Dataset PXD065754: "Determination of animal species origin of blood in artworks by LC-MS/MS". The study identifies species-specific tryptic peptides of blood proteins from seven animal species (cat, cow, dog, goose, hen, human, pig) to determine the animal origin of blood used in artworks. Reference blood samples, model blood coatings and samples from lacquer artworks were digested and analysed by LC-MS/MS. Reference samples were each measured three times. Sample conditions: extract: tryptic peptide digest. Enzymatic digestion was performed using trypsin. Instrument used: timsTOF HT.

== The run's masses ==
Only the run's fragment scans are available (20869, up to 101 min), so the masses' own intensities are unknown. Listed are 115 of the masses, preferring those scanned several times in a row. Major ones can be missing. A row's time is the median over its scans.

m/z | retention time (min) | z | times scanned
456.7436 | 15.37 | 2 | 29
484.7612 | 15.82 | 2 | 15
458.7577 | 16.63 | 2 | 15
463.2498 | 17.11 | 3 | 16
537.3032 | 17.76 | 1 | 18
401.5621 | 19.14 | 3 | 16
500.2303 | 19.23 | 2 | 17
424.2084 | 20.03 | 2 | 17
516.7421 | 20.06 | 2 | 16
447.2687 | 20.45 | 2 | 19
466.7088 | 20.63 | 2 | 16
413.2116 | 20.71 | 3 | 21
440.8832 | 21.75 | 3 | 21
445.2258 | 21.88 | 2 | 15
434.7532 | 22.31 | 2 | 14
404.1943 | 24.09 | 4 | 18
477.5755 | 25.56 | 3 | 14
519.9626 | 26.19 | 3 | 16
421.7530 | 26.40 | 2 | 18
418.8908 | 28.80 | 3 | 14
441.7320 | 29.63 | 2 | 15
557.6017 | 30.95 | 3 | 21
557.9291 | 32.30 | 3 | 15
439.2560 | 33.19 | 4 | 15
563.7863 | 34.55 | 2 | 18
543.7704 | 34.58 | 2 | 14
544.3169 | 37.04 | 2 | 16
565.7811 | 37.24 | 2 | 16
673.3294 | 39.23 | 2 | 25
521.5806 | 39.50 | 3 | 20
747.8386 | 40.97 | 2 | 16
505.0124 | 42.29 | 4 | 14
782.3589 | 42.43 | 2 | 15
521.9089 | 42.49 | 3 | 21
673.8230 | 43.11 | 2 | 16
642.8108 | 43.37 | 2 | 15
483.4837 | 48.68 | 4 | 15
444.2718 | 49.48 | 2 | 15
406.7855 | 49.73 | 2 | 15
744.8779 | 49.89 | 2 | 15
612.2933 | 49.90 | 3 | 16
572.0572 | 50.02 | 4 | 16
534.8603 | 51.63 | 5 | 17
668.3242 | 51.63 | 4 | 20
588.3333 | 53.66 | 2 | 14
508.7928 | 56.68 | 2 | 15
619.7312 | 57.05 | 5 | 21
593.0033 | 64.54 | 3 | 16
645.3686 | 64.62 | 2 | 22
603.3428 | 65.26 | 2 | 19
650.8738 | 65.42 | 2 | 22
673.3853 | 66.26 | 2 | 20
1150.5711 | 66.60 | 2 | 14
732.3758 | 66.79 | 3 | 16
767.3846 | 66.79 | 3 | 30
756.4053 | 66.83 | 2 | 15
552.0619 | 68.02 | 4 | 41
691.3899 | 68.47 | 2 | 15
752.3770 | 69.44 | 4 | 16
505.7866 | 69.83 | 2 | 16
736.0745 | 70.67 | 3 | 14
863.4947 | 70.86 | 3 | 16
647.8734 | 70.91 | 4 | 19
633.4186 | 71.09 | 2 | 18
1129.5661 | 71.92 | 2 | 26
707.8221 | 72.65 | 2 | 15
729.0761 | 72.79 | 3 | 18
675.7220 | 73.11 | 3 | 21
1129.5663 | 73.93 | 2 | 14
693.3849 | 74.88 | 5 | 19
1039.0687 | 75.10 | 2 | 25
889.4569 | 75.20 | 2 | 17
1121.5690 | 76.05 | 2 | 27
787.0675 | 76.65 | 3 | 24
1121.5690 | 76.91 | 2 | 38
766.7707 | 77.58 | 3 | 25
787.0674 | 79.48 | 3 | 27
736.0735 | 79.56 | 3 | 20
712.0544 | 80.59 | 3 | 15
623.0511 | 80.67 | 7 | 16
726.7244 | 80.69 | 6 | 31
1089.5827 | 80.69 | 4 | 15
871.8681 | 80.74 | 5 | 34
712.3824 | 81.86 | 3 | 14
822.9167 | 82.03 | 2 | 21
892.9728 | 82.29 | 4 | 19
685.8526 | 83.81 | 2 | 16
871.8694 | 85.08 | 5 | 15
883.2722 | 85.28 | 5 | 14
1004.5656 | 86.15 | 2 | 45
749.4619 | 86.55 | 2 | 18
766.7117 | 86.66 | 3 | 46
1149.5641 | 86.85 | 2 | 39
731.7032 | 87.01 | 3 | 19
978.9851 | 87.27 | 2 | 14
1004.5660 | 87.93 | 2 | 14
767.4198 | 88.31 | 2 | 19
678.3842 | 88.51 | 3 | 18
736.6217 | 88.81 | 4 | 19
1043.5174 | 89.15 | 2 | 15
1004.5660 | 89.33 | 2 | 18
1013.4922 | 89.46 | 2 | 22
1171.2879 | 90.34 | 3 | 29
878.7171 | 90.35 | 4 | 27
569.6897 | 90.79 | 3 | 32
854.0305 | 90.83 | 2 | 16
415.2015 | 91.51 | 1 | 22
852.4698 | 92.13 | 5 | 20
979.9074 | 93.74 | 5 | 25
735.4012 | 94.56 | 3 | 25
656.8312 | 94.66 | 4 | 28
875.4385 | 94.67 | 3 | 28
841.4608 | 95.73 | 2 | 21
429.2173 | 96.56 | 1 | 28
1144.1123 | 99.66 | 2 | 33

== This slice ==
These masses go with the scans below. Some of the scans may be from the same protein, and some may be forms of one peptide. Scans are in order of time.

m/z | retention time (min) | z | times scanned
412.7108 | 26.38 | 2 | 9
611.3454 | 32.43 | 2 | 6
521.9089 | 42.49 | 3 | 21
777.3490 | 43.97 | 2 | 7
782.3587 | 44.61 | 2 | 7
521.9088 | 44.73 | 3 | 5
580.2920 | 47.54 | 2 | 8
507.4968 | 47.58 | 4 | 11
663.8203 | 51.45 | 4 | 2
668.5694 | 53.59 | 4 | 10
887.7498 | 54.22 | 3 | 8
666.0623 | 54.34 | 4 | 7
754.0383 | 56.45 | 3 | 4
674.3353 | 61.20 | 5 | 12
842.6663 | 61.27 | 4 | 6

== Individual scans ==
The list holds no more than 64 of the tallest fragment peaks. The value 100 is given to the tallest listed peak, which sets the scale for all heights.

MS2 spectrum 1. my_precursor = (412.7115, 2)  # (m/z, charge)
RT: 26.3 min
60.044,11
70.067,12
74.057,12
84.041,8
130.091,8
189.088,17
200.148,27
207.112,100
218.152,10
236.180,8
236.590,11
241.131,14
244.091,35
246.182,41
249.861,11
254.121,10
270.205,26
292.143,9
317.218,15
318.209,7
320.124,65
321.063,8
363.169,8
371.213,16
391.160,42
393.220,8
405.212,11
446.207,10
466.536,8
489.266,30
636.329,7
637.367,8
Annotated peaks: y2 +VK 246.182 | y3 +A 317.218 | y5 +GD 489.266 | y6 +F 636.329 | b2 +TS 189.088 | immonium S 60.044
Sequences that fit:
  TSFGDAVK (prob. 95%)

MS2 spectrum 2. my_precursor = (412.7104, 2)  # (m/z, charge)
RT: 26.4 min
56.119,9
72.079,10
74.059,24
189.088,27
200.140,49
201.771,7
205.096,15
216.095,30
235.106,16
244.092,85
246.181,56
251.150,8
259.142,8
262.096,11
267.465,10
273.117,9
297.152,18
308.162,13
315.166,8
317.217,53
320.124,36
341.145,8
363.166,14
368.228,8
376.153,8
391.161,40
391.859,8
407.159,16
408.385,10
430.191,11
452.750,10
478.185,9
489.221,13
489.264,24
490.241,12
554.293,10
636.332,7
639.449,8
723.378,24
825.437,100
Same precursor as scan 1 and at about the same time. Recurring here: that scan's b2, y2, y3, y5 and y6.
Annotated peaks: y2 +VK 246.181 | y3 +A 317.217 | y5 +GD 489.264 | y6 +F 636.332 | y7 +S 723.378 | b2 +TS 189.088 | a1 74.059 | a3 308.162 | int GDA 244.092 | int FGD 320.124 | int FGDA 391.161 | immonium V 72.079
Sequences that fit:
  TSFGDAVK (prob. 98%)

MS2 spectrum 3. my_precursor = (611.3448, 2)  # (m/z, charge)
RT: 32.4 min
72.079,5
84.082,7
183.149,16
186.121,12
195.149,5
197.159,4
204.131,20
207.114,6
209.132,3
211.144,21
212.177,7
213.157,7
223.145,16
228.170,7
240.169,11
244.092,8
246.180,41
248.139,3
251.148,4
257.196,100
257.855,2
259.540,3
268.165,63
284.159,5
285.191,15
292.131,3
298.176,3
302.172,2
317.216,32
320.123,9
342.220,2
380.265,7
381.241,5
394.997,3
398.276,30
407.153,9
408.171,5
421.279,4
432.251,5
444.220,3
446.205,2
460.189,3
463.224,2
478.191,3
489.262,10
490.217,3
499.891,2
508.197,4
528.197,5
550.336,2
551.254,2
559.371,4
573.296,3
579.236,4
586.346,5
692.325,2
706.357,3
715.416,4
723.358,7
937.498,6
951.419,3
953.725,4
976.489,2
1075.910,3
Compared with scan 1, the neutral mass is about 397.27 Da heavier. The peaks in common include scan 1's y2, y3 and y5. Shifted by that mass: scan 1's b2 to 586.346 (b5 here).
Annotated peaks: y2 +VK 246.180 | y3 +A 317.216 | y4 +D 432.251 | y5 +G 489.262 | y7 +SF 723.358 | y9 +LT 937.498 | b1 +(+57.02)-K 186.121 | b2 +V 285.191 | b3 +L 398.276 | b5 +TS 586.346 | b9 976.489 | y2-H2O 228.170 | b2-NH3 268.165 | b3-H2O 380.265 | b3-NH3 381.241 | b6-H2O 715.416 | a2 257.196 | int VL 213.157 | int GDA 244.092 | int LTS-H2O 284.159 | int LTS 302.172 | int FGD 320.123 | int SFGD 407.153 | immonium V 72.079 | immonium K-NH3 84.082
Sequences that fit:
  (+57.02)-KVLTSFGDAVK (prob. 75%)
  K(+57.02)VLTSFGDAVK (prob. 10%)

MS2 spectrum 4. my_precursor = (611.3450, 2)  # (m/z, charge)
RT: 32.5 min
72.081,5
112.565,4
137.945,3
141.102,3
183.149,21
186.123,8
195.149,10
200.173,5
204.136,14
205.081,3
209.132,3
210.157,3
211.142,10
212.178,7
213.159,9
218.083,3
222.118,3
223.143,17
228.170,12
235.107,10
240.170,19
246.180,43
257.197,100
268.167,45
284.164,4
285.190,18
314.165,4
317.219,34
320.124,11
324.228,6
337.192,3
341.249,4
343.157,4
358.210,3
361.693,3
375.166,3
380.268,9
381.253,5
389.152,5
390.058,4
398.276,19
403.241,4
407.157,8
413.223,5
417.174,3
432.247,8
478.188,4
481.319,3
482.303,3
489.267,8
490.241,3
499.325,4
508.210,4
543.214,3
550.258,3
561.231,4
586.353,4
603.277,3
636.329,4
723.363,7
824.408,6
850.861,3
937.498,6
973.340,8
Against scan 1, the neutral mass is about 397.27 Da heavier. Recurring here: scan 1's y2, y3, y5 and y6. Shifted by that mass: that scan's b2 to 586.353 (b5 here).
Annotated peaks: y2 +VK 246.180 | y3 +A 317.219 | y4 +D 432.247 | y5 +G 489.267 | y6 +F 636.329 | y7 +S 723.363 | y8 +T 824.408 | y9 +L 937.498 | b1 +(+57.02)-K 186.123 | b2 +V 285.190 | b3 +L 398.276 | b4 +T 499.325 | b5 +S 586.353 | y2-H2O 228.170 | b2-NH3 268.167 | b3-H2O 380.268 | b3-NH3 381.253 | b4-H2O 481.319 | b4-NH3 482.303 | b6-H2O++ 358.210 | a2 257.197 | int VL 213.159 | int SF 235.107 | int FGD 320.124 | int SFGD 407.157 | immonium V 72.081
Sequences that fit:
  (+57.02)-KVLTSFGDAVK (prob. 85%)
  K(+57.02)VLTSFGDAVK (prob. 5%)

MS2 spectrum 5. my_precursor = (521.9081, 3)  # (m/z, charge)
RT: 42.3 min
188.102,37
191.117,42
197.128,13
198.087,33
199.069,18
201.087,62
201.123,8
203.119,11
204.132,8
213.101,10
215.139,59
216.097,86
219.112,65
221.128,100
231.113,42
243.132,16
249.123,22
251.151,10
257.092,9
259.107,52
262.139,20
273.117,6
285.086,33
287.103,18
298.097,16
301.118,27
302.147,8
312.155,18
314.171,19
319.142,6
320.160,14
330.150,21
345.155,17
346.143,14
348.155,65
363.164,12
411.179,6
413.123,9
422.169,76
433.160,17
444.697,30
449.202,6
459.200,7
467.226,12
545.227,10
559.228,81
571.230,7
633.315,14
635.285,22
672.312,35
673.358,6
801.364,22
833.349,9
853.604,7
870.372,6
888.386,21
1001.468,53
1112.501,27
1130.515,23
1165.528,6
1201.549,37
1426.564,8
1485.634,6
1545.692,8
Annotated peaks: y2 +DK 262.139 | y3 +C(+57.02) 422.169 | y4 +H 559.228 | y5 +L 672.312 | y7 +SE 888.386 | y7++ 444.697 | y8 +L 1001.468 | y9 +Q(+0.98) 1130.515 | y10 +A 1201.549 | b2 +NT 216.097 | b3 +F 363.164 | y7-H2O 870.372 | y9-H2O 1112.501 | b2-H2O 198.087 | b2-NH3 199.069 | b3-H2O 345.155 | b3-NH3 346.143 | a2 188.102 | int FA-CO 191.117 | int AQ(+0.98) 201.087 | int LS 201.123 | int Q(+0.98)L-CO 215.139 | int FA 219.112 | int TF-CO 221.128 | int TF-H2O 231.113 | int Q(+0.98)L 243.132 | int TF 249.123 | int LH 251.151 | int HC(+57.02) 298.097 | int TFA-H2O 302.147 | int AQ(+0.98)L 314.171 | int TFA 320.160 | int FAQ(+0.98) 348.155 | int LHC(+57.02) 411.179 | int HC(+57.02)D 413.123 | int TFAQ(+0.98) 449.202 | int SELH 467.226
Sequences that fit:
  NTFAQ(+0.98)LSELHC(+57.02)DK (prob. 99%)

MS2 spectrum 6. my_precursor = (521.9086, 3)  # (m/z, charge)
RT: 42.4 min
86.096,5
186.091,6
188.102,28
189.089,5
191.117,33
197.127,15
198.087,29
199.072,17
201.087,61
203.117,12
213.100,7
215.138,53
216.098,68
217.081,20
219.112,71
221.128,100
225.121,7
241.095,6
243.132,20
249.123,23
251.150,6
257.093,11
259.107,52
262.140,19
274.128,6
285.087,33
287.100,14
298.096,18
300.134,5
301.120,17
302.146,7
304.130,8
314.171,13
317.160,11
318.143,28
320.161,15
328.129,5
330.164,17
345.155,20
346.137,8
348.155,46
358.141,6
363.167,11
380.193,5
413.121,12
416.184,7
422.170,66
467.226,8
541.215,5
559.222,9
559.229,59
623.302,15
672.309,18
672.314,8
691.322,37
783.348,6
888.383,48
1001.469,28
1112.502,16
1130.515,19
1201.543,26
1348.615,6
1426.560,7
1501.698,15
Same precursor as scan 5 and at about the same time. Shared peaks include scan 5's y2, y3, y4, y5, y7, y8, y9 and y10.
Annotated peaks: y2 +DK 262.140 | y3 +C(+57.02) 422.170 | y4 +H 559.229 | y5 +L 672.314 | y7 +SE 888.383 | y8 +L 1001.469 | y9 +Q(+0.98) 1130.515 | y10 +A 1201.543 | y11 +F 1348.615 | b2 +NT 216.098 | b3 +F 363.167 | y4-H2O 541.215 | y6-H2O 783.348 | y9-H2O 1112.502 | b2-H2O 198.087 | b2-NH3 199.072 | b3-H2O 345.155 | b3-NH3 346.137 | a2 188.102 | int AQ(+0.98)L 314.171 | int TFA 320.161 | int Q(+0.98)LS 330.164 | int FAQ(+0.98) 348.155 | int ELH 380.193 | int HC(+57.02)D 413.121 | int SELH 467.226 | immonium L/I 86.096
Sequences that fit:
  NTFAQ(+0.98)LSELHC(+57.02)DK (prob. 99%)

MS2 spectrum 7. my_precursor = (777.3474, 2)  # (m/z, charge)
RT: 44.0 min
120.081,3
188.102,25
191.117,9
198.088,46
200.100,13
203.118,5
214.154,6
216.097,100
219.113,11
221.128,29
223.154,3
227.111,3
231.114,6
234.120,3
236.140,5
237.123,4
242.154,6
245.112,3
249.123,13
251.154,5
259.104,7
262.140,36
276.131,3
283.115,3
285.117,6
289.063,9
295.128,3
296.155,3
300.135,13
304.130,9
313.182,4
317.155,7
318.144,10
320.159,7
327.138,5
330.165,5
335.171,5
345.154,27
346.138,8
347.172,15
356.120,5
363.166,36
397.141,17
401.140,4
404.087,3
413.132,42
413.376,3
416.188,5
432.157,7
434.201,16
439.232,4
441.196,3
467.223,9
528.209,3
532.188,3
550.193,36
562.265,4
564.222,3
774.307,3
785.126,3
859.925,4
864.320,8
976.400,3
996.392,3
Relative to scan 5, the neutral mass is about 10.02 Da lighter. Shared peaks include that scan's b2, b3 and y2.
Annotated peaks: y2 +DK 262.140 | y3 +C(+47.98) 413.132 | y4 +H 550.193 | b2 +NT 216.097 | b3 +F 363.166 | b4 +A 434.201 | b5 +Q 562.265 | y2-NH3 245.112 | y4-H2O 532.188 | y6-H2O 774.307 | b2-H2O 198.088 | b3-H2O 345.154 | b3-NH3 346.138 | b4-H2O 416.188 | a2 188.102 | a3 335.171 | int FA-CO 191.117 | int FA 219.113 | int TF-CO 221.128 | int TF-H2O 231.114 | int TF 249.123 | int TFA 320.159 | int LSE 330.165 | int FAQ 347.172 | int HC(+47.98)D 404.087 | int SELH 467.223 | immonium F 120.081
Sequences that fit:
  NTFAQLSELHC(+47.98)DK (prob. 70%)
  another sequence or form (prob. 30%)

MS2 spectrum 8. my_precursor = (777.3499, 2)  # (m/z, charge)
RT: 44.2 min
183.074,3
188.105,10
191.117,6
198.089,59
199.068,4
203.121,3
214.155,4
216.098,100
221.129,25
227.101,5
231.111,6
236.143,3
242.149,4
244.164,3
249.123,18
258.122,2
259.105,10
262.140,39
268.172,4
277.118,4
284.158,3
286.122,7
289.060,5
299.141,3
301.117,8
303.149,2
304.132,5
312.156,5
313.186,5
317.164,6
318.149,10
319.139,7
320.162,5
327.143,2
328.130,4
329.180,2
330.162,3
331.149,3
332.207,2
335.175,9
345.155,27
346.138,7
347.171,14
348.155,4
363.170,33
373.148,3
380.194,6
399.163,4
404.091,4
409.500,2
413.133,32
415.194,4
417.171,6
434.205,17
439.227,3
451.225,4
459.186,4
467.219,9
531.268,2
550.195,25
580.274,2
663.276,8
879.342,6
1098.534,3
Annotated peaks: y2 +DK 262.140 | y3 +C(+47.98) 413.133 | y4 +H 550.195 | y5 +L 663.276 | y7 +SE 879.342 | b2 +NT 216.098 | b3 +F 363.170 | b4 +A 434.205 | b2-H2O 198.089 | b2-NH3 199.068 | b3-H2O 345.155 | b3-NH3 346.138 | b4-NH3 417.171 | a2 188.105 | a3 335.175 | int QL-CO 214.155 | int TF-CO 221.129 | int TF-H2O 231.111 | int QL 242.149 | int TF 249.123 | int HC(+47.98) 289.060 | int AQL 313.186 | int TFA 320.162 | int QLS 329.180 | int FAQ 347.171 | int ELH 380.194 | int HC(+47.98)D 404.091
Sequences that fit:
  NTFAQLSELHC(+47.98)DK (prob. 50%)
  another sequence or form (prob. 50%)

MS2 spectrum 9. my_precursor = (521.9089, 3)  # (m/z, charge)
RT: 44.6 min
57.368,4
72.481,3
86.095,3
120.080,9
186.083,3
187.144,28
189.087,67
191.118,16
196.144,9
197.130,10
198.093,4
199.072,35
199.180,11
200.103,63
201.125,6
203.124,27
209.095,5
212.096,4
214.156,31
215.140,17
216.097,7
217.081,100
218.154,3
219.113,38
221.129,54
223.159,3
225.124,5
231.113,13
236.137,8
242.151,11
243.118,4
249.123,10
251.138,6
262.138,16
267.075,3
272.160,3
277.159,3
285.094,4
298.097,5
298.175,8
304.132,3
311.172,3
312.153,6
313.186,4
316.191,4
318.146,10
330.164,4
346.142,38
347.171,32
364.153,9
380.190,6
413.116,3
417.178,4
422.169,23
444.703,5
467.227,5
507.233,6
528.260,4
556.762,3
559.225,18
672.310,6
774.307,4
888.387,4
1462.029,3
The same precursor as scan 6, but 2 min later. A modification may sit on another residue here, which would move the fragments between the two sites. Shared peaks include that scan's y2, y3, y4, y5 and y7.
Annotated peaks: y2 +DK 262.138 | y3 +C(+57.02) 422.169 | y4 +H 559.225 | y5 +L 672.310 | y7 +SE 888.387 | y7++ 444.703 | b2 +N(+0.98)T 217.081 | b3 +F 364.153 | y9-NH3++ 556.762 | b2-H2O 199.072 | b3-H2O 346.142 | b4-H2O 417.178 | a2 189.087 | int LSE-H2O 312.153 | int AQL 313.186 | int LSE 330.164 | int FAQ 347.171 | int ELH 380.190 | immonium L/I 86.095 | immonium F 120.080
Sequences that fit:
  N(+0.98)TFAQLSELHC(+57.02)DK (prob. 98%)

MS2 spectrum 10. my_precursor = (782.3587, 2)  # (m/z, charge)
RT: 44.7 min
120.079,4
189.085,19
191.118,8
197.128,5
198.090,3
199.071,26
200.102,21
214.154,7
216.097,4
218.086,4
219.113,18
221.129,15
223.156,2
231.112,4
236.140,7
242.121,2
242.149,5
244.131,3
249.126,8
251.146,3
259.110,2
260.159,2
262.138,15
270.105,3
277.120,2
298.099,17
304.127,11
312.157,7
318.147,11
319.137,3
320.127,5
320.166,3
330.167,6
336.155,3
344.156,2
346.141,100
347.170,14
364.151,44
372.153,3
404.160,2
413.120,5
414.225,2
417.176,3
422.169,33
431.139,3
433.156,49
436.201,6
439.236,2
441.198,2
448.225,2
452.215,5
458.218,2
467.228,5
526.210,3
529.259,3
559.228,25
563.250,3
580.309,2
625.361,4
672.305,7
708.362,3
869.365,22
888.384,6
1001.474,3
The same neutral mass as scan 5, at another charge, but 2 min later. A modification may sit on another residue here, which would move the fragments between the two sites. Shared peaks include scan 5's y2, y3, y4, y5, y7 and y8.
Annotated peaks: y2 +DK 262.138 | y3 +C(+57.02) 422.169 | y4 +H 559.228 | y5 +L 672.305 | y7 +SE 888.384 | y8 +L 1001.474 | b3 +N(+0.98)TF 364.151 | b5 +AQ 563.250 | y2-H2O 244.131 | y3-H2O 404.160 | b2-H2O 199.071 | b3-H2O 346.141 | b4-H2O 417.176 | a2 189.085 | a3 336.155 | int FA-CO 191.118 | int AQ 200.102 | int QL-CO 214.154 | int FA 219.113 | int QL 242.149 | int HC(+57.02) 298.099 | int LSE-H2O 312.157 | int LSE 330.167 | int FAQ 347.170 | int HC(+57.02)D 413.120 | int LHC(+57.02)D 526.210 | immonium F 120.079
Sequences that fit:
  N(+0.98)TFAQLSELHC(+57.02)DK (prob. 85%)
  another sequence or form (prob. 15%)

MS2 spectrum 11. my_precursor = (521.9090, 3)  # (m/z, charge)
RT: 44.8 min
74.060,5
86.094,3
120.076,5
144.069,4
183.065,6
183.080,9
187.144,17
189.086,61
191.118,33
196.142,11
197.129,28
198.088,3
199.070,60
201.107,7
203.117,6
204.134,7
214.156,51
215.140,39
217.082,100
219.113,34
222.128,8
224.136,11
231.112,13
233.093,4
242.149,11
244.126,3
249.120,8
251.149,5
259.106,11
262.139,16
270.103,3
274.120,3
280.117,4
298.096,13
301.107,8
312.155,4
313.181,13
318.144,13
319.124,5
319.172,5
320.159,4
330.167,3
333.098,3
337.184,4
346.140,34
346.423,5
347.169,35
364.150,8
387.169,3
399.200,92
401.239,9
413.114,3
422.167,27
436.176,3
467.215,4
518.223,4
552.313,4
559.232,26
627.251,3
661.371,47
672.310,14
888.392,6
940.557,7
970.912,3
The same precursor as scan 9 and at about the same time. The peaks in common include scan 9's b2, b3, y2, y3, y4, y5 and y7.
Annotated peaks: y1++ +K 74.060 | y2 +D 262.139 | y3 +C(+57.02) 422.167 | y4 +H 559.232 | y4++ 280.117 | y5 +L 672.310 | y7 +SE 888.392 | b2 +N(+0.98)T 217.082 | b3 +F 364.150 | y2-H2O 244.126 | y7-NH3++ 436.176 | b2-H2O 199.070 | b3-H2O 346.140 | a2 189.086 | int LSE-H2O 312.155 | int TFA 320.159 | int LSE 330.167 | int FAQ 347.169 | immonium L/I 86.094
Sequences that fit:
  N(+0.98)TFAQLSELHC(+57.02)DK (prob. 98%)

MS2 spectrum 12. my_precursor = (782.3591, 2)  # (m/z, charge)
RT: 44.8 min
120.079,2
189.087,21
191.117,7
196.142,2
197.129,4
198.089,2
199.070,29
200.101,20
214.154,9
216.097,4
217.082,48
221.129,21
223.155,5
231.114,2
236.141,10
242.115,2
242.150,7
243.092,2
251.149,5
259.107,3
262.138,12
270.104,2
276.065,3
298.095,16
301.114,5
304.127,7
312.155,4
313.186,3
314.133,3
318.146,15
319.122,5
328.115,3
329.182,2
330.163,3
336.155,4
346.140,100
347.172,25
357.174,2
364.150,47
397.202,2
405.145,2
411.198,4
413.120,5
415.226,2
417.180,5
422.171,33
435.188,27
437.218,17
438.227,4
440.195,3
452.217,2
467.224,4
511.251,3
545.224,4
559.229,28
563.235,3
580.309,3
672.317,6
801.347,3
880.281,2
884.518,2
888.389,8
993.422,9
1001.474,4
The same neutral mass as scan 6, in a different charge state, but 2 min later. A modification may sit on another residue here, which would move the fragments between the two sites. Recurring here: that scan's y2, y3, y4, y5, y7 and y8.
Annotated peaks: y2 +DK 262.138 | y3 +C(+57.02) 422.171 | y4 +H 559.229 | y5 +L 672.317 | y6 +E 801.347 | y7 +S 888.389 | y8 +L 1001.474 | b2 +N(+0.98)T 217.082 | b3 +F 364.150 | b4 +A 435.188 | y3-NH3 405.145 | b2-H2O 199.070 | b3-H2O 346.140 | b4-H2O 417.180 | a2 189.087 | a3 336.155 | int AQ 200.101 | int QL-CO 214.154 | int LH-CO 223.155 | int QL 242.150 | int LH 251.149 | int HC(+57.02)-CO 270.104 | int C(+57.02)D 276.065 | int HC(+57.02) 298.095 | int LSE-H2O 312.155 | int AQL 313.186 | int QLS 329.182 | int LSE 330.163 | int FAQ 347.172 | int HC(+57.02)D 413.120 | int SELH 467.224 | immonium F 120.079
Sequences that fit:
  N(+0.98)TFAQLSELHC(+57.02)DK (prob. 98%)

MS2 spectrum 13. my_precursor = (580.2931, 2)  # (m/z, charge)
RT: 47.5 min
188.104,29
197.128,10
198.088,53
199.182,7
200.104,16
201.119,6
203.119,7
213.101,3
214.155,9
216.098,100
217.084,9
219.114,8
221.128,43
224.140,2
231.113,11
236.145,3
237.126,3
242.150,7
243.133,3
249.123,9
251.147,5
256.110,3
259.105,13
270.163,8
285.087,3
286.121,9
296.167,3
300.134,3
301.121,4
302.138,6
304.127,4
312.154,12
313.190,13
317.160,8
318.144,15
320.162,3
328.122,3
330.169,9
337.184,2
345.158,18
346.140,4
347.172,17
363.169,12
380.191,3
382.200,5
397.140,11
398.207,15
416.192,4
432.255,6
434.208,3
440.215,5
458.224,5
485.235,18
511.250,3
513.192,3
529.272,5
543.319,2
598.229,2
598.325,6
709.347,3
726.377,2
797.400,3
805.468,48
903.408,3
Compared with scan 5, this peptide measures about 404.13 Da lighter. Shared peaks include that scan's b2 and b3. Shifted by that mass: scan 5's y9 to 726.377 (y6 here), y10 to 797.400 (y7 here).
Annotated peaks: y3 +ELH 398.207 | y4 +S 485.235 | y5 +L 598.325 | y6 +Q 726.377 | y7 +A 797.400 | b2 +NT 216.098 | b3 +F 363.169 | b4 +A 434.208 | y3-H2O 380.191 | y6-NH3 709.347 | b2-H2O 198.088 | b3-H2O 345.158 | b3-NH3 346.140 | b4-H2O 416.192 | a2 188.104 | int AQ 200.104 | int QL-CO 214.155 | int SE 217.084 | int FA 219.114 | int TF-CO 221.128 | int TF-H2O 231.113 | int QL 242.150 | int EL 243.133 | int TF 249.123 | int LSE-H2O 312.154 | int AQL 313.190 | int TFA 320.162 | int LSE 330.169 | int FAQ 347.172 | int QLSE 458.224
Sequences that fit:
  NTFAQLSELH (prob. 99%)

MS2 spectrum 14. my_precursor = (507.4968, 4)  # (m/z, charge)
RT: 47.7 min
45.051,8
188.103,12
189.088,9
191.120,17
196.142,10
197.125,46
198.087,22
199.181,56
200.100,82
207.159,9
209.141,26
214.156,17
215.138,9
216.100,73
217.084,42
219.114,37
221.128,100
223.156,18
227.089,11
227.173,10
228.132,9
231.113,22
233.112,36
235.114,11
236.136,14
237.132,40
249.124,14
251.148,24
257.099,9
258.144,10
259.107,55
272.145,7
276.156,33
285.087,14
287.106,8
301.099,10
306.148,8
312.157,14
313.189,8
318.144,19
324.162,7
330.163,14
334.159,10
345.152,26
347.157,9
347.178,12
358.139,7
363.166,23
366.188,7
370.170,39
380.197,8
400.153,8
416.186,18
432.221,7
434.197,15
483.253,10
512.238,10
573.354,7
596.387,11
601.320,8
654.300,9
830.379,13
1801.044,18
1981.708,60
Relative to scan 13, this peptide measures about 867.39 Da heavier. Recurring here: scan 13's b2, b3 and b4.
Annotated peaks: y2 +VD 233.112 | y3 +H 370.170 | y4 +L 483.253 | y8++ 512.238 | b2 +NT 216.100 | b3 +F 363.166 | b4 +A 434.197 | b2-H2O 198.087 | b3-H2O 345.152 | b4-H2O 416.186 | a2 188.103 | int LSE-H2O 312.157 | int AQL 313.189 | int LSE 330.163
Sequences that fit:
  NTFAQLSELHC(+57.02)DKLHVD (prob. 90%)

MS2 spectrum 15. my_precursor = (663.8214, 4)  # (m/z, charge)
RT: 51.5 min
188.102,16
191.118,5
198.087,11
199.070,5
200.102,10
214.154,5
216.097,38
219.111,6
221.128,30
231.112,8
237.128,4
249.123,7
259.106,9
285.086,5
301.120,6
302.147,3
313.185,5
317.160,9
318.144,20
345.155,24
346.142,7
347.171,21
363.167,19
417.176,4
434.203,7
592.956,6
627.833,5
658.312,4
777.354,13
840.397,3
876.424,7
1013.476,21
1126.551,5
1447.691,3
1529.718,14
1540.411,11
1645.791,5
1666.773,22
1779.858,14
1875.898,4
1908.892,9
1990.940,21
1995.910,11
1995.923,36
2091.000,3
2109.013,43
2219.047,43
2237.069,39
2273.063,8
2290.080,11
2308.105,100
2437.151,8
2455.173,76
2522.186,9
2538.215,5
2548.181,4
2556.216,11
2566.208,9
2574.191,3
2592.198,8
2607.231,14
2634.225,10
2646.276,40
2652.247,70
Relative to scan 14, this peptide measures about 625.30 Da heavier. Recurring here: that scan's b2, b3 and b4.
Annotated peaks: y6 777.354 | y7 +V 876.424 | y8 +H 1013.476 | y9 +L 1126.551 | y10++ +K 627.833 | y12 +C(+57.02)D 1529.718 | y13 +H 1666.773 | y14 +L 1779.858 | y15 +E 1908.892 | y17 +LS(-18.01) 2091.000 | y18 +Q 2219.047 | y19 +A 2290.080 | y20 +F 2437.151 | y21 +T 2538.215 | b2 +NT 216.097 | b3 +F 363.167 | b4 +A 434.203 | b15+++ 592.956 | b16 +V 1875.898 | b17 +D 1990.940 | y19-NH3 2273.063 | b2-H2O 198.087 | b2-NH3 199.070 | b3-H2O 345.155 | b3-NH3 346.142 | b4-NH3 417.176 | b6-NH3 658.312 | a2 188.102 | precursor 2652.247 | int AQL 313.185 | int FAQ 347.171
Sequences that fit:
  NTFAQLS(-18.01)ELHC(+57.02)DKLHVDPENFR (prob. 60%)
  NTFAQLSE(-18.01)LHC(+57.02)DKLHVDPENFR (prob. 25%)
  another sequence or form (prob. 15%)

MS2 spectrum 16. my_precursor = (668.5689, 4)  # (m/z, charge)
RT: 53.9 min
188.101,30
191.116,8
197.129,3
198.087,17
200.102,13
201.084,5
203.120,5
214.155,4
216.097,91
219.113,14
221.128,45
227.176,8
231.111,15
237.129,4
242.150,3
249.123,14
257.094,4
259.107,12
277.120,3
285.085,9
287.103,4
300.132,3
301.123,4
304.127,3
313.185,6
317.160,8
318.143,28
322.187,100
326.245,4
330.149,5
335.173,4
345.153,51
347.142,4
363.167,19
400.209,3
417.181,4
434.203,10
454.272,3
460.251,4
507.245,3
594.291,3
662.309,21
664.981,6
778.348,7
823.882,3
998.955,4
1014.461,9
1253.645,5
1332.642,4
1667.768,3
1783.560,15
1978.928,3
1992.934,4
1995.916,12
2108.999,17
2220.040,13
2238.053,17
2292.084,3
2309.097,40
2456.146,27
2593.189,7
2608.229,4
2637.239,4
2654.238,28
Against scan 6, this peptide measures about 1107.54 Da heavier. The peaks in common include scan 6's b2 and b3. Shifted by that mass: that scan's y9 to 2238.053 (y18 here), y10 to 2309.097 (y19 here), y11 to 2456.146 (y20 here).
Annotated peaks: y2 +FR 322.187 | y3++ +N(+0.98) 219.113 | y6 +DPE 778.348 | y8 +HV 1014.461 | y13 1667.768 | y14+++ +L 594.291 | y16++ +SE 998.955 | y18 +QL 2238.053 | y19 +A 2309.097 | y20 +F 2456.146 | b2 +NT 216.097 | b3 +F 363.167 | b4 +A 434.203 | y16-H2O 1978.928 | y18-H2O 2220.040 | y19-NH3 2292.084 | b2-H2O 198.087 | b3-H2O 345.153 | b4-NH3 417.181 | a2 188.101 | a3 335.173 | int AQ 200.102 | int QL-CO 214.155 | int TF-CO 221.128 | int TF-H2O 231.111 | int QL 242.150 | int TF 249.123 | int AQL 313.185 | int FAQL 460.251
Sequences that fit:
  NTFAQLSELHC(+57.02)DKLHVDPEN(+0.98)FR (prob. 90%)

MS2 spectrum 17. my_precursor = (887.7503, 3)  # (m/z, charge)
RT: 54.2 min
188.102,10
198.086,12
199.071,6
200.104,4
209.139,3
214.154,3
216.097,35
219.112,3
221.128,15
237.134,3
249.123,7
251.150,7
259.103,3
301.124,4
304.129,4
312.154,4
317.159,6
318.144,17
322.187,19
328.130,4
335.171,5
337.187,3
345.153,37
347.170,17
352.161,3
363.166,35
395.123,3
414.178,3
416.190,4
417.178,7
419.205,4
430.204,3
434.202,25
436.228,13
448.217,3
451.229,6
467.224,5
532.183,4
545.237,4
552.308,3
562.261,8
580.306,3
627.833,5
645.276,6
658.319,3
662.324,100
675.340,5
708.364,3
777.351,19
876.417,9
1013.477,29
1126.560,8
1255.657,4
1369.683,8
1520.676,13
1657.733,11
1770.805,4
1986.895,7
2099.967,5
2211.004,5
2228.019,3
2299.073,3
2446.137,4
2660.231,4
Relative to scan 16, the neutral mass is about 10.02 Da lighter. Recurring here: that scan's b2, b3, b4 and y2. Shifted by that mass: scan 16's y13 to 1657.733, y18 to 2228.019, y19 to 2299.073, y20 to 2446.137.
Annotated peaks: y2 +FR 322.187 | y3 +N 436.228 | y5 +PE 662.324 | y6 +D 777.351 | y7 +V 876.417 | y8 +H 1013.477 | y9 +L 1126.560 | y10++ +K 627.833 | y11 +D 1369.683 | y12 +C(+47.98) 1520.676 | y13 +H 1657.733 | y14 +L 1770.805 | y16 +SE 1986.895 | y17 +L 2099.967 | y18 +Q 2228.019 | y19 +A 2299.073 | y20 +F 2446.137 | b2 +NT 216.097 | b3 +F 363.166 | b4 +A 434.202 | b5 +Q 562.261 | b6 +L 675.340 | y3-NH3 419.205 | y7-NH3++ 430.204 | y18-NH3 2211.004 | b2-H2O 198.086 | b2-NH3 199.071 | b3-H2O 345.153 | b4-H2O 416.190 | b4-NH3 417.178 | b5-NH3 545.237 | b6-NH3 658.319 | a2 188.102 | a3 335.171 | int AQ 200.104 | int HV-CO 209.139 | int FA 219.112 | int TF-CO 221.128 | int HV 237.134 | int TF 249.123 | int LH 251.150 | int VDP 312.154 | int FAQ 347.170 | int HVD 352.161 | int C(+47.98)DK 395.123 | int TFAQ 448.217 | int SELH 467.224 | int HC(+47.98)DK 532.183
Sequences that fit:
  NTFAQLSELHC(+47.98)DKLHVDPENFR (prob. 90%)

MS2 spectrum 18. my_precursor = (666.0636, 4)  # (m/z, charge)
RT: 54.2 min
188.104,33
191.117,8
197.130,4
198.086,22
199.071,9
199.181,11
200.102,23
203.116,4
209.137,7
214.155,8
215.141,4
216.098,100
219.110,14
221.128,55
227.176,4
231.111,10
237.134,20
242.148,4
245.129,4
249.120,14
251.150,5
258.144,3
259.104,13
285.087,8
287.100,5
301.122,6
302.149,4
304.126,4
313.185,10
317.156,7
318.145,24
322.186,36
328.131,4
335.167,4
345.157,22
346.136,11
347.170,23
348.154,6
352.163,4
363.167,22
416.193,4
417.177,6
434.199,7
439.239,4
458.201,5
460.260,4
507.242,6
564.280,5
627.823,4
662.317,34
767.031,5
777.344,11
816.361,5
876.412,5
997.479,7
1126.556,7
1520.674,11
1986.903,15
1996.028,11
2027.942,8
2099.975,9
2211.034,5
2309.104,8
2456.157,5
The same neutral mass as scan 17, in a different charge state and at about the same time. The peaks in common include that scan's y5, y6, y7, y9, y10++, y12, y16 and y17.
Annotated peaks: y2 +FR 322.186 | y5 +PEN 662.317 | y6 +D 777.344 | y7 +V 876.412 | y8++ +H 507.242 | y9 +L 1126.556 | y10++ +K 627.823 | y12 +C(+47.98)D 1520.674 | y16 1986.903 | y17 +L 2099.975 | y19+++ +AQ 767.031 | b2 +NT 216.098 | b3 +F 363.167 | b4 +A 434.199 | y18-NH3 2211.034 | b2-H2O 198.086 | b2-NH3 199.071 | b3-H2O 345.157 | b3-NH3 346.136 | b4-H2O 416.193 | b4-NH3 417.177 | b14-NH3++ 816.361 | a2 188.104 | a3 335.167 | int FA-CO 191.117 | int AQ 200.102 | int HV-CO 209.137 | int QL-CO 214.155 | int FA 219.110 | int TF-CO 221.128 | int TF-H2O 231.111 | int HV 237.134 | int QL 242.148 | int TF 249.120 | int LH 251.150 | int AQL 313.185 | int FAQ 347.170 | int HVD 352.163
Sequences that fit:
  NTFAQLSELHC(+47.98)DKLHVDPENFR (prob. 85%)
  another sequence or form (prob. 15%)

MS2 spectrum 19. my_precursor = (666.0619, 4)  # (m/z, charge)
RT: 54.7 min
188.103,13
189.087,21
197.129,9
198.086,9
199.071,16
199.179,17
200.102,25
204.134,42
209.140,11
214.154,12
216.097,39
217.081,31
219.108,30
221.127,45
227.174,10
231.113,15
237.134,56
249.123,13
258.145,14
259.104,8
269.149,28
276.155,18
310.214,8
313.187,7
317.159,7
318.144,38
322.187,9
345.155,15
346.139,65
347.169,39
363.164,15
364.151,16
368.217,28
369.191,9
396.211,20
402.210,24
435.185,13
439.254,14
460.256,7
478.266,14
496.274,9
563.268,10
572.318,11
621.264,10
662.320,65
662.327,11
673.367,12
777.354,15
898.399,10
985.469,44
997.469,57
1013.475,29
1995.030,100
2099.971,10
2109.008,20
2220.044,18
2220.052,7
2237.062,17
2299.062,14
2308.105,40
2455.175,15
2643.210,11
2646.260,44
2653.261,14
Annotated peaks: y2 +FR 322.187 | y5 +PEN 662.327 | y6 +D 777.354 | y8 +HV 1013.475 | y17 2099.971 | y19 +AQ 2299.062 | b2 +NT 216.097 | b3 +F 363.164 | b2-H2O 198.086 | b2-NH3 199.071 | b3-H2O 345.155 | b3-NH3 346.139 | a2 188.103
Sequences that fit:
  NTFAQLSELHC(+47.98)DKLHVDPENFR (prob. 35%)
  another sequence or form (prob. 65%)

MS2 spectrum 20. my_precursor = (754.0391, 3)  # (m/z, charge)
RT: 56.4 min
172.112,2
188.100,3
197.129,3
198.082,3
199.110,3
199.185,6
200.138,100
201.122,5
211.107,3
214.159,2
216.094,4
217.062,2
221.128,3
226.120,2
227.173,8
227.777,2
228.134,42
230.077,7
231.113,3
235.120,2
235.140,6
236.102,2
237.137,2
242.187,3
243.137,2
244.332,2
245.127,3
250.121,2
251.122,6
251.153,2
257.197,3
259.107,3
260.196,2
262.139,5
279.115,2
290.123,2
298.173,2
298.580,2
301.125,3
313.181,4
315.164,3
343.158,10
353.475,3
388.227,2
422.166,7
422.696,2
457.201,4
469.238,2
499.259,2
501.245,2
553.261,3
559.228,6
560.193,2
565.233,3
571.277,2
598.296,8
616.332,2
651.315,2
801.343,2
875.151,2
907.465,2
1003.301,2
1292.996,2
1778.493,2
Against scan 11, this peptide measures about 696.39 Da heavier. Shared peaks include scan 11's y2, y3 and y4.
Annotated peaks: y2 +DK 262.139 | y3 +C(+57.02) 422.166 | y4 +H 559.228 | y6 +EL 801.343 | y8++ +LS 501.245 | b2 +NL 228.134 | b3 +D 343.158 | b4 +N 457.201 | b2-NH3 211.107 | b5-NH3 553.261 | a2 200.138 | a3 315.164 | int LS 201.122 | int DN 230.077 | int IK 242.187
Sequences that fit:
  NLDNIKNTFAQLSELHC(+57.02)DK (prob. 90%)

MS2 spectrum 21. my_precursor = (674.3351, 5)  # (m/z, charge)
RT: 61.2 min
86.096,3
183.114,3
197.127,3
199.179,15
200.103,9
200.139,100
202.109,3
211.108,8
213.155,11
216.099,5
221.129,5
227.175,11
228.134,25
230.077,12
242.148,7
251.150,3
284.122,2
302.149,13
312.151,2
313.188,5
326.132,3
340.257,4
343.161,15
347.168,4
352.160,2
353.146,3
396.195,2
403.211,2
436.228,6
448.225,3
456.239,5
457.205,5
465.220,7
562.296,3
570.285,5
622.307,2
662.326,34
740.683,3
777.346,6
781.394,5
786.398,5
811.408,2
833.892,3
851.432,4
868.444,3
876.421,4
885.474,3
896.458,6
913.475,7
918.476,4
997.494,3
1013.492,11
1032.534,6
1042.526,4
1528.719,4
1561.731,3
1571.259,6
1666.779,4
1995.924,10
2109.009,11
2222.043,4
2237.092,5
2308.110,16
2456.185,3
Relative to scan 20, this peptide measures about 1107.54 Da heavier. Recurring here: scan 20's b2, b3 and b4. Moved by the same mass: scan 20's y4 to 1666.779 (y13 here).
Annotated peaks: y3 +NFR 436.228 | y5 +PE 662.326 | y6 +D 777.346 | y7 +V 876.421 | y8 +H 1013.492 | y13 1666.779 | y13++ 833.892 | y16 +SEL 1995.924 | y17 +L 2109.009 | y18 +Q 2237.092 | y19 +A 2308.110 | b2 +NL 228.134 | b3 +D 343.161 | b4 +N 457.205 | b5 +I 570.285 | b8 +KNT 913.475 | b15++ 851.432 | y26-H2O++ 1561.731 | b2-NH3 211.108 | b3-NH3 326.132 | b8-NH3 896.458 | b9-H2O 1042.526 | b14-NH3++ 786.398 | a2 200.139 | a8 885.474 | int AQ 200.103 | int NT 216.099 | int DN 230.077 | int QL 242.148 | int LH 251.150 | int AQL 313.188 | int FAQ 347.168 | int HVD 352.160 | immonium L/I 86.096
Sequences that fit:
  NLDNIKNTFAQLSELHC(+57.02)DKLHVDPENFR (prob. 99%)

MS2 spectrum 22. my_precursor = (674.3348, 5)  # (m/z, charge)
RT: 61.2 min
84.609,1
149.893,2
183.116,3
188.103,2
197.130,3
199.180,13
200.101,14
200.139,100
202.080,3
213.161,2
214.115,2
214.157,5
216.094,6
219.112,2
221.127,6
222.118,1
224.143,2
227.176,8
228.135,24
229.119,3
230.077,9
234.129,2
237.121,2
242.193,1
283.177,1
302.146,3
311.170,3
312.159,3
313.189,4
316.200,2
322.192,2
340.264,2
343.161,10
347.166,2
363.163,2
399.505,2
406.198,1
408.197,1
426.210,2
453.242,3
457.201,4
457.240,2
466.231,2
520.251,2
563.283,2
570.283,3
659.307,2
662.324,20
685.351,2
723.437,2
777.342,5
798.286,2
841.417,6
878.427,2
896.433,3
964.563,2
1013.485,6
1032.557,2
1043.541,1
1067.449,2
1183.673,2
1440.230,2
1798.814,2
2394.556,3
The same precursor as scan 21 and at about the same time. The peaks in common include that scan's b2, b3, b4, b5, y5, y6 and y8.
Annotated peaks: y2 +FR 322.192 | y5 +PEN 662.324 | y6 +D 777.342 | y8 +HV 1013.485 | y11++ +DKL 685.351 | b2 +NL 228.135 | b3 +D 343.161 | b4 +N 457.201 | b5 +I 570.283 | b8++ +KNT 457.240 | b8-NH3 896.433 | a2 200.139 | int AQ 200.101 | int DN-CO 202.080 | int FA 219.112 | int LD 229.119 | int DN 230.077 | int AQL 313.189 | int NTF 363.163
Sequences that fit:
  NLDNIKNTFAQLSELHC(+57.02)DKLHVDPENFR (prob. 90%)

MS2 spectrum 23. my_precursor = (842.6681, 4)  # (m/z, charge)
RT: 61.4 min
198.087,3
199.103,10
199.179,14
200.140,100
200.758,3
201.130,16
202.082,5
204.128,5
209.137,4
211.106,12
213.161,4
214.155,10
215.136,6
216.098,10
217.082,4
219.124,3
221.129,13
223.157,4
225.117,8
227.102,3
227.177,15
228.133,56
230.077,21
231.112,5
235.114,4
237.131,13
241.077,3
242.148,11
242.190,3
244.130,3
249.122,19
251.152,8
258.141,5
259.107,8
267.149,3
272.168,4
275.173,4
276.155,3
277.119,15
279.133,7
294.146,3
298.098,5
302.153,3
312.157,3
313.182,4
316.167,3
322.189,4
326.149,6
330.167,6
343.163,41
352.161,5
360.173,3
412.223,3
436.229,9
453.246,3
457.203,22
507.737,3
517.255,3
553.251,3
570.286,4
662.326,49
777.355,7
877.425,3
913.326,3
The same neutral mass as scan 21, in a different charge state and at about the same time. Shared peaks include that scan's b2, b3, b4, b5, y3, y5 and y6.
Annotated peaks: y2 +FR 322.189 | y3 +N 436.229 | y5 +PE 662.326 | y6 +D 777.355 | b2 +NL 228.133 | b3 +D 343.163 | b4 +N 457.203 | b5 +I 570.286 | b2-NH3 211.106 | b5-NH3 553.251 | a2 200.140 | int NT-H2O 198.087 | int DN-CO 202.082 | int QL-CO 214.155 | int NT 216.098 | int SE 217.082 | int TF-CO 221.129 | int LH-CO 223.157 | int PE 227.102 | int DN 230.077 | int TF-H2O 231.112 | int QL 242.148 | int DK 244.130 | int TF 249.122 | int LH 251.152 | int HC(+57.02) 298.098 | int VDP 312.157 | int LSE 330.167 | int HVD 352.161
Sequences that fit:
  NLDNIKNTFAQLSELHC(+57.02)DKLHVDPENFR (prob. 90%)

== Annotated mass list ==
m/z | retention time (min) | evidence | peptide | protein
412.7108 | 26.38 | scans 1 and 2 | TSFGDAVK | HBB (or a close relative)
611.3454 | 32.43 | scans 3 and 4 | (+57.02)-KVLTSFGDAVK (site uncertain) | HBB (or a close relative)
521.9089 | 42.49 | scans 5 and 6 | NTFAQ(+0.98)LSELHC(+57.02)DK | HBB (or a close relative)
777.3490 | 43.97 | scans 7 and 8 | NTFAQLSELHC(+47.98)DK (uncertain) | HBB (or a close relative), if the peptide is right
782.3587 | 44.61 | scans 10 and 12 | N(+0.98)TFAQLSELHC(+57.02)DK | HBB (or a close relative)
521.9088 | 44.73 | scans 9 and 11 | N(+0.98)TFAQLSELHC(+57.02)DK | HBB (or a close relative)
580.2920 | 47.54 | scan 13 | NTFAQLSELH | HBB (or a close relative)
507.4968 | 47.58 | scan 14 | NTFAQLSELHC(+57.02)DKLHVD | HBB (or a close relative)
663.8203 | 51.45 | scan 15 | NTFAQLS(-18.01)ELHC(+57.02)DKLHVDPENFR (site uncertain) | HBB (or a close relative)
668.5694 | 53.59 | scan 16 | NTFAQLSELHC(+57.02)DKLHVDPEN(+0.98)FR | HBB (or a close relative)
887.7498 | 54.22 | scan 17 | NTFAQLSELHC(+47.98)DKLHVDPENFR | HBB (or a close relative)
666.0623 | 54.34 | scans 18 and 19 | NTFAQLSELHC(+47.98)DKLHVDPENFR | HBB (or a close relative)
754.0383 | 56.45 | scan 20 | NLDNIKNTFAQLSELHC(+57.02)DK | HBB (or a close relative)
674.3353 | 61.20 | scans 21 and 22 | NLDNIKNTFAQLSELHC(+57.02)DKLHVDPENFR | HBB (or a close relative)
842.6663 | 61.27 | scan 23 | NLDNIKNTFAQLSELHC(+57.02)DKLHVDPENFR | HBB (or a close relative)

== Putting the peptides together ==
- Scans 1, 2, 3, 4, 5, 6, 9, 10, 11, 12, 13, 14, 15, 16, 17, 18, 20, 21, 22 and 23: 8 peptides of Hemoglobin beta A subunit (HBB, C7EM11). These scans cover residues 67-105 of its 147 residues. 2 of the peptides could also come from a close relative. Scans 7, 8 and 19 may belong here too.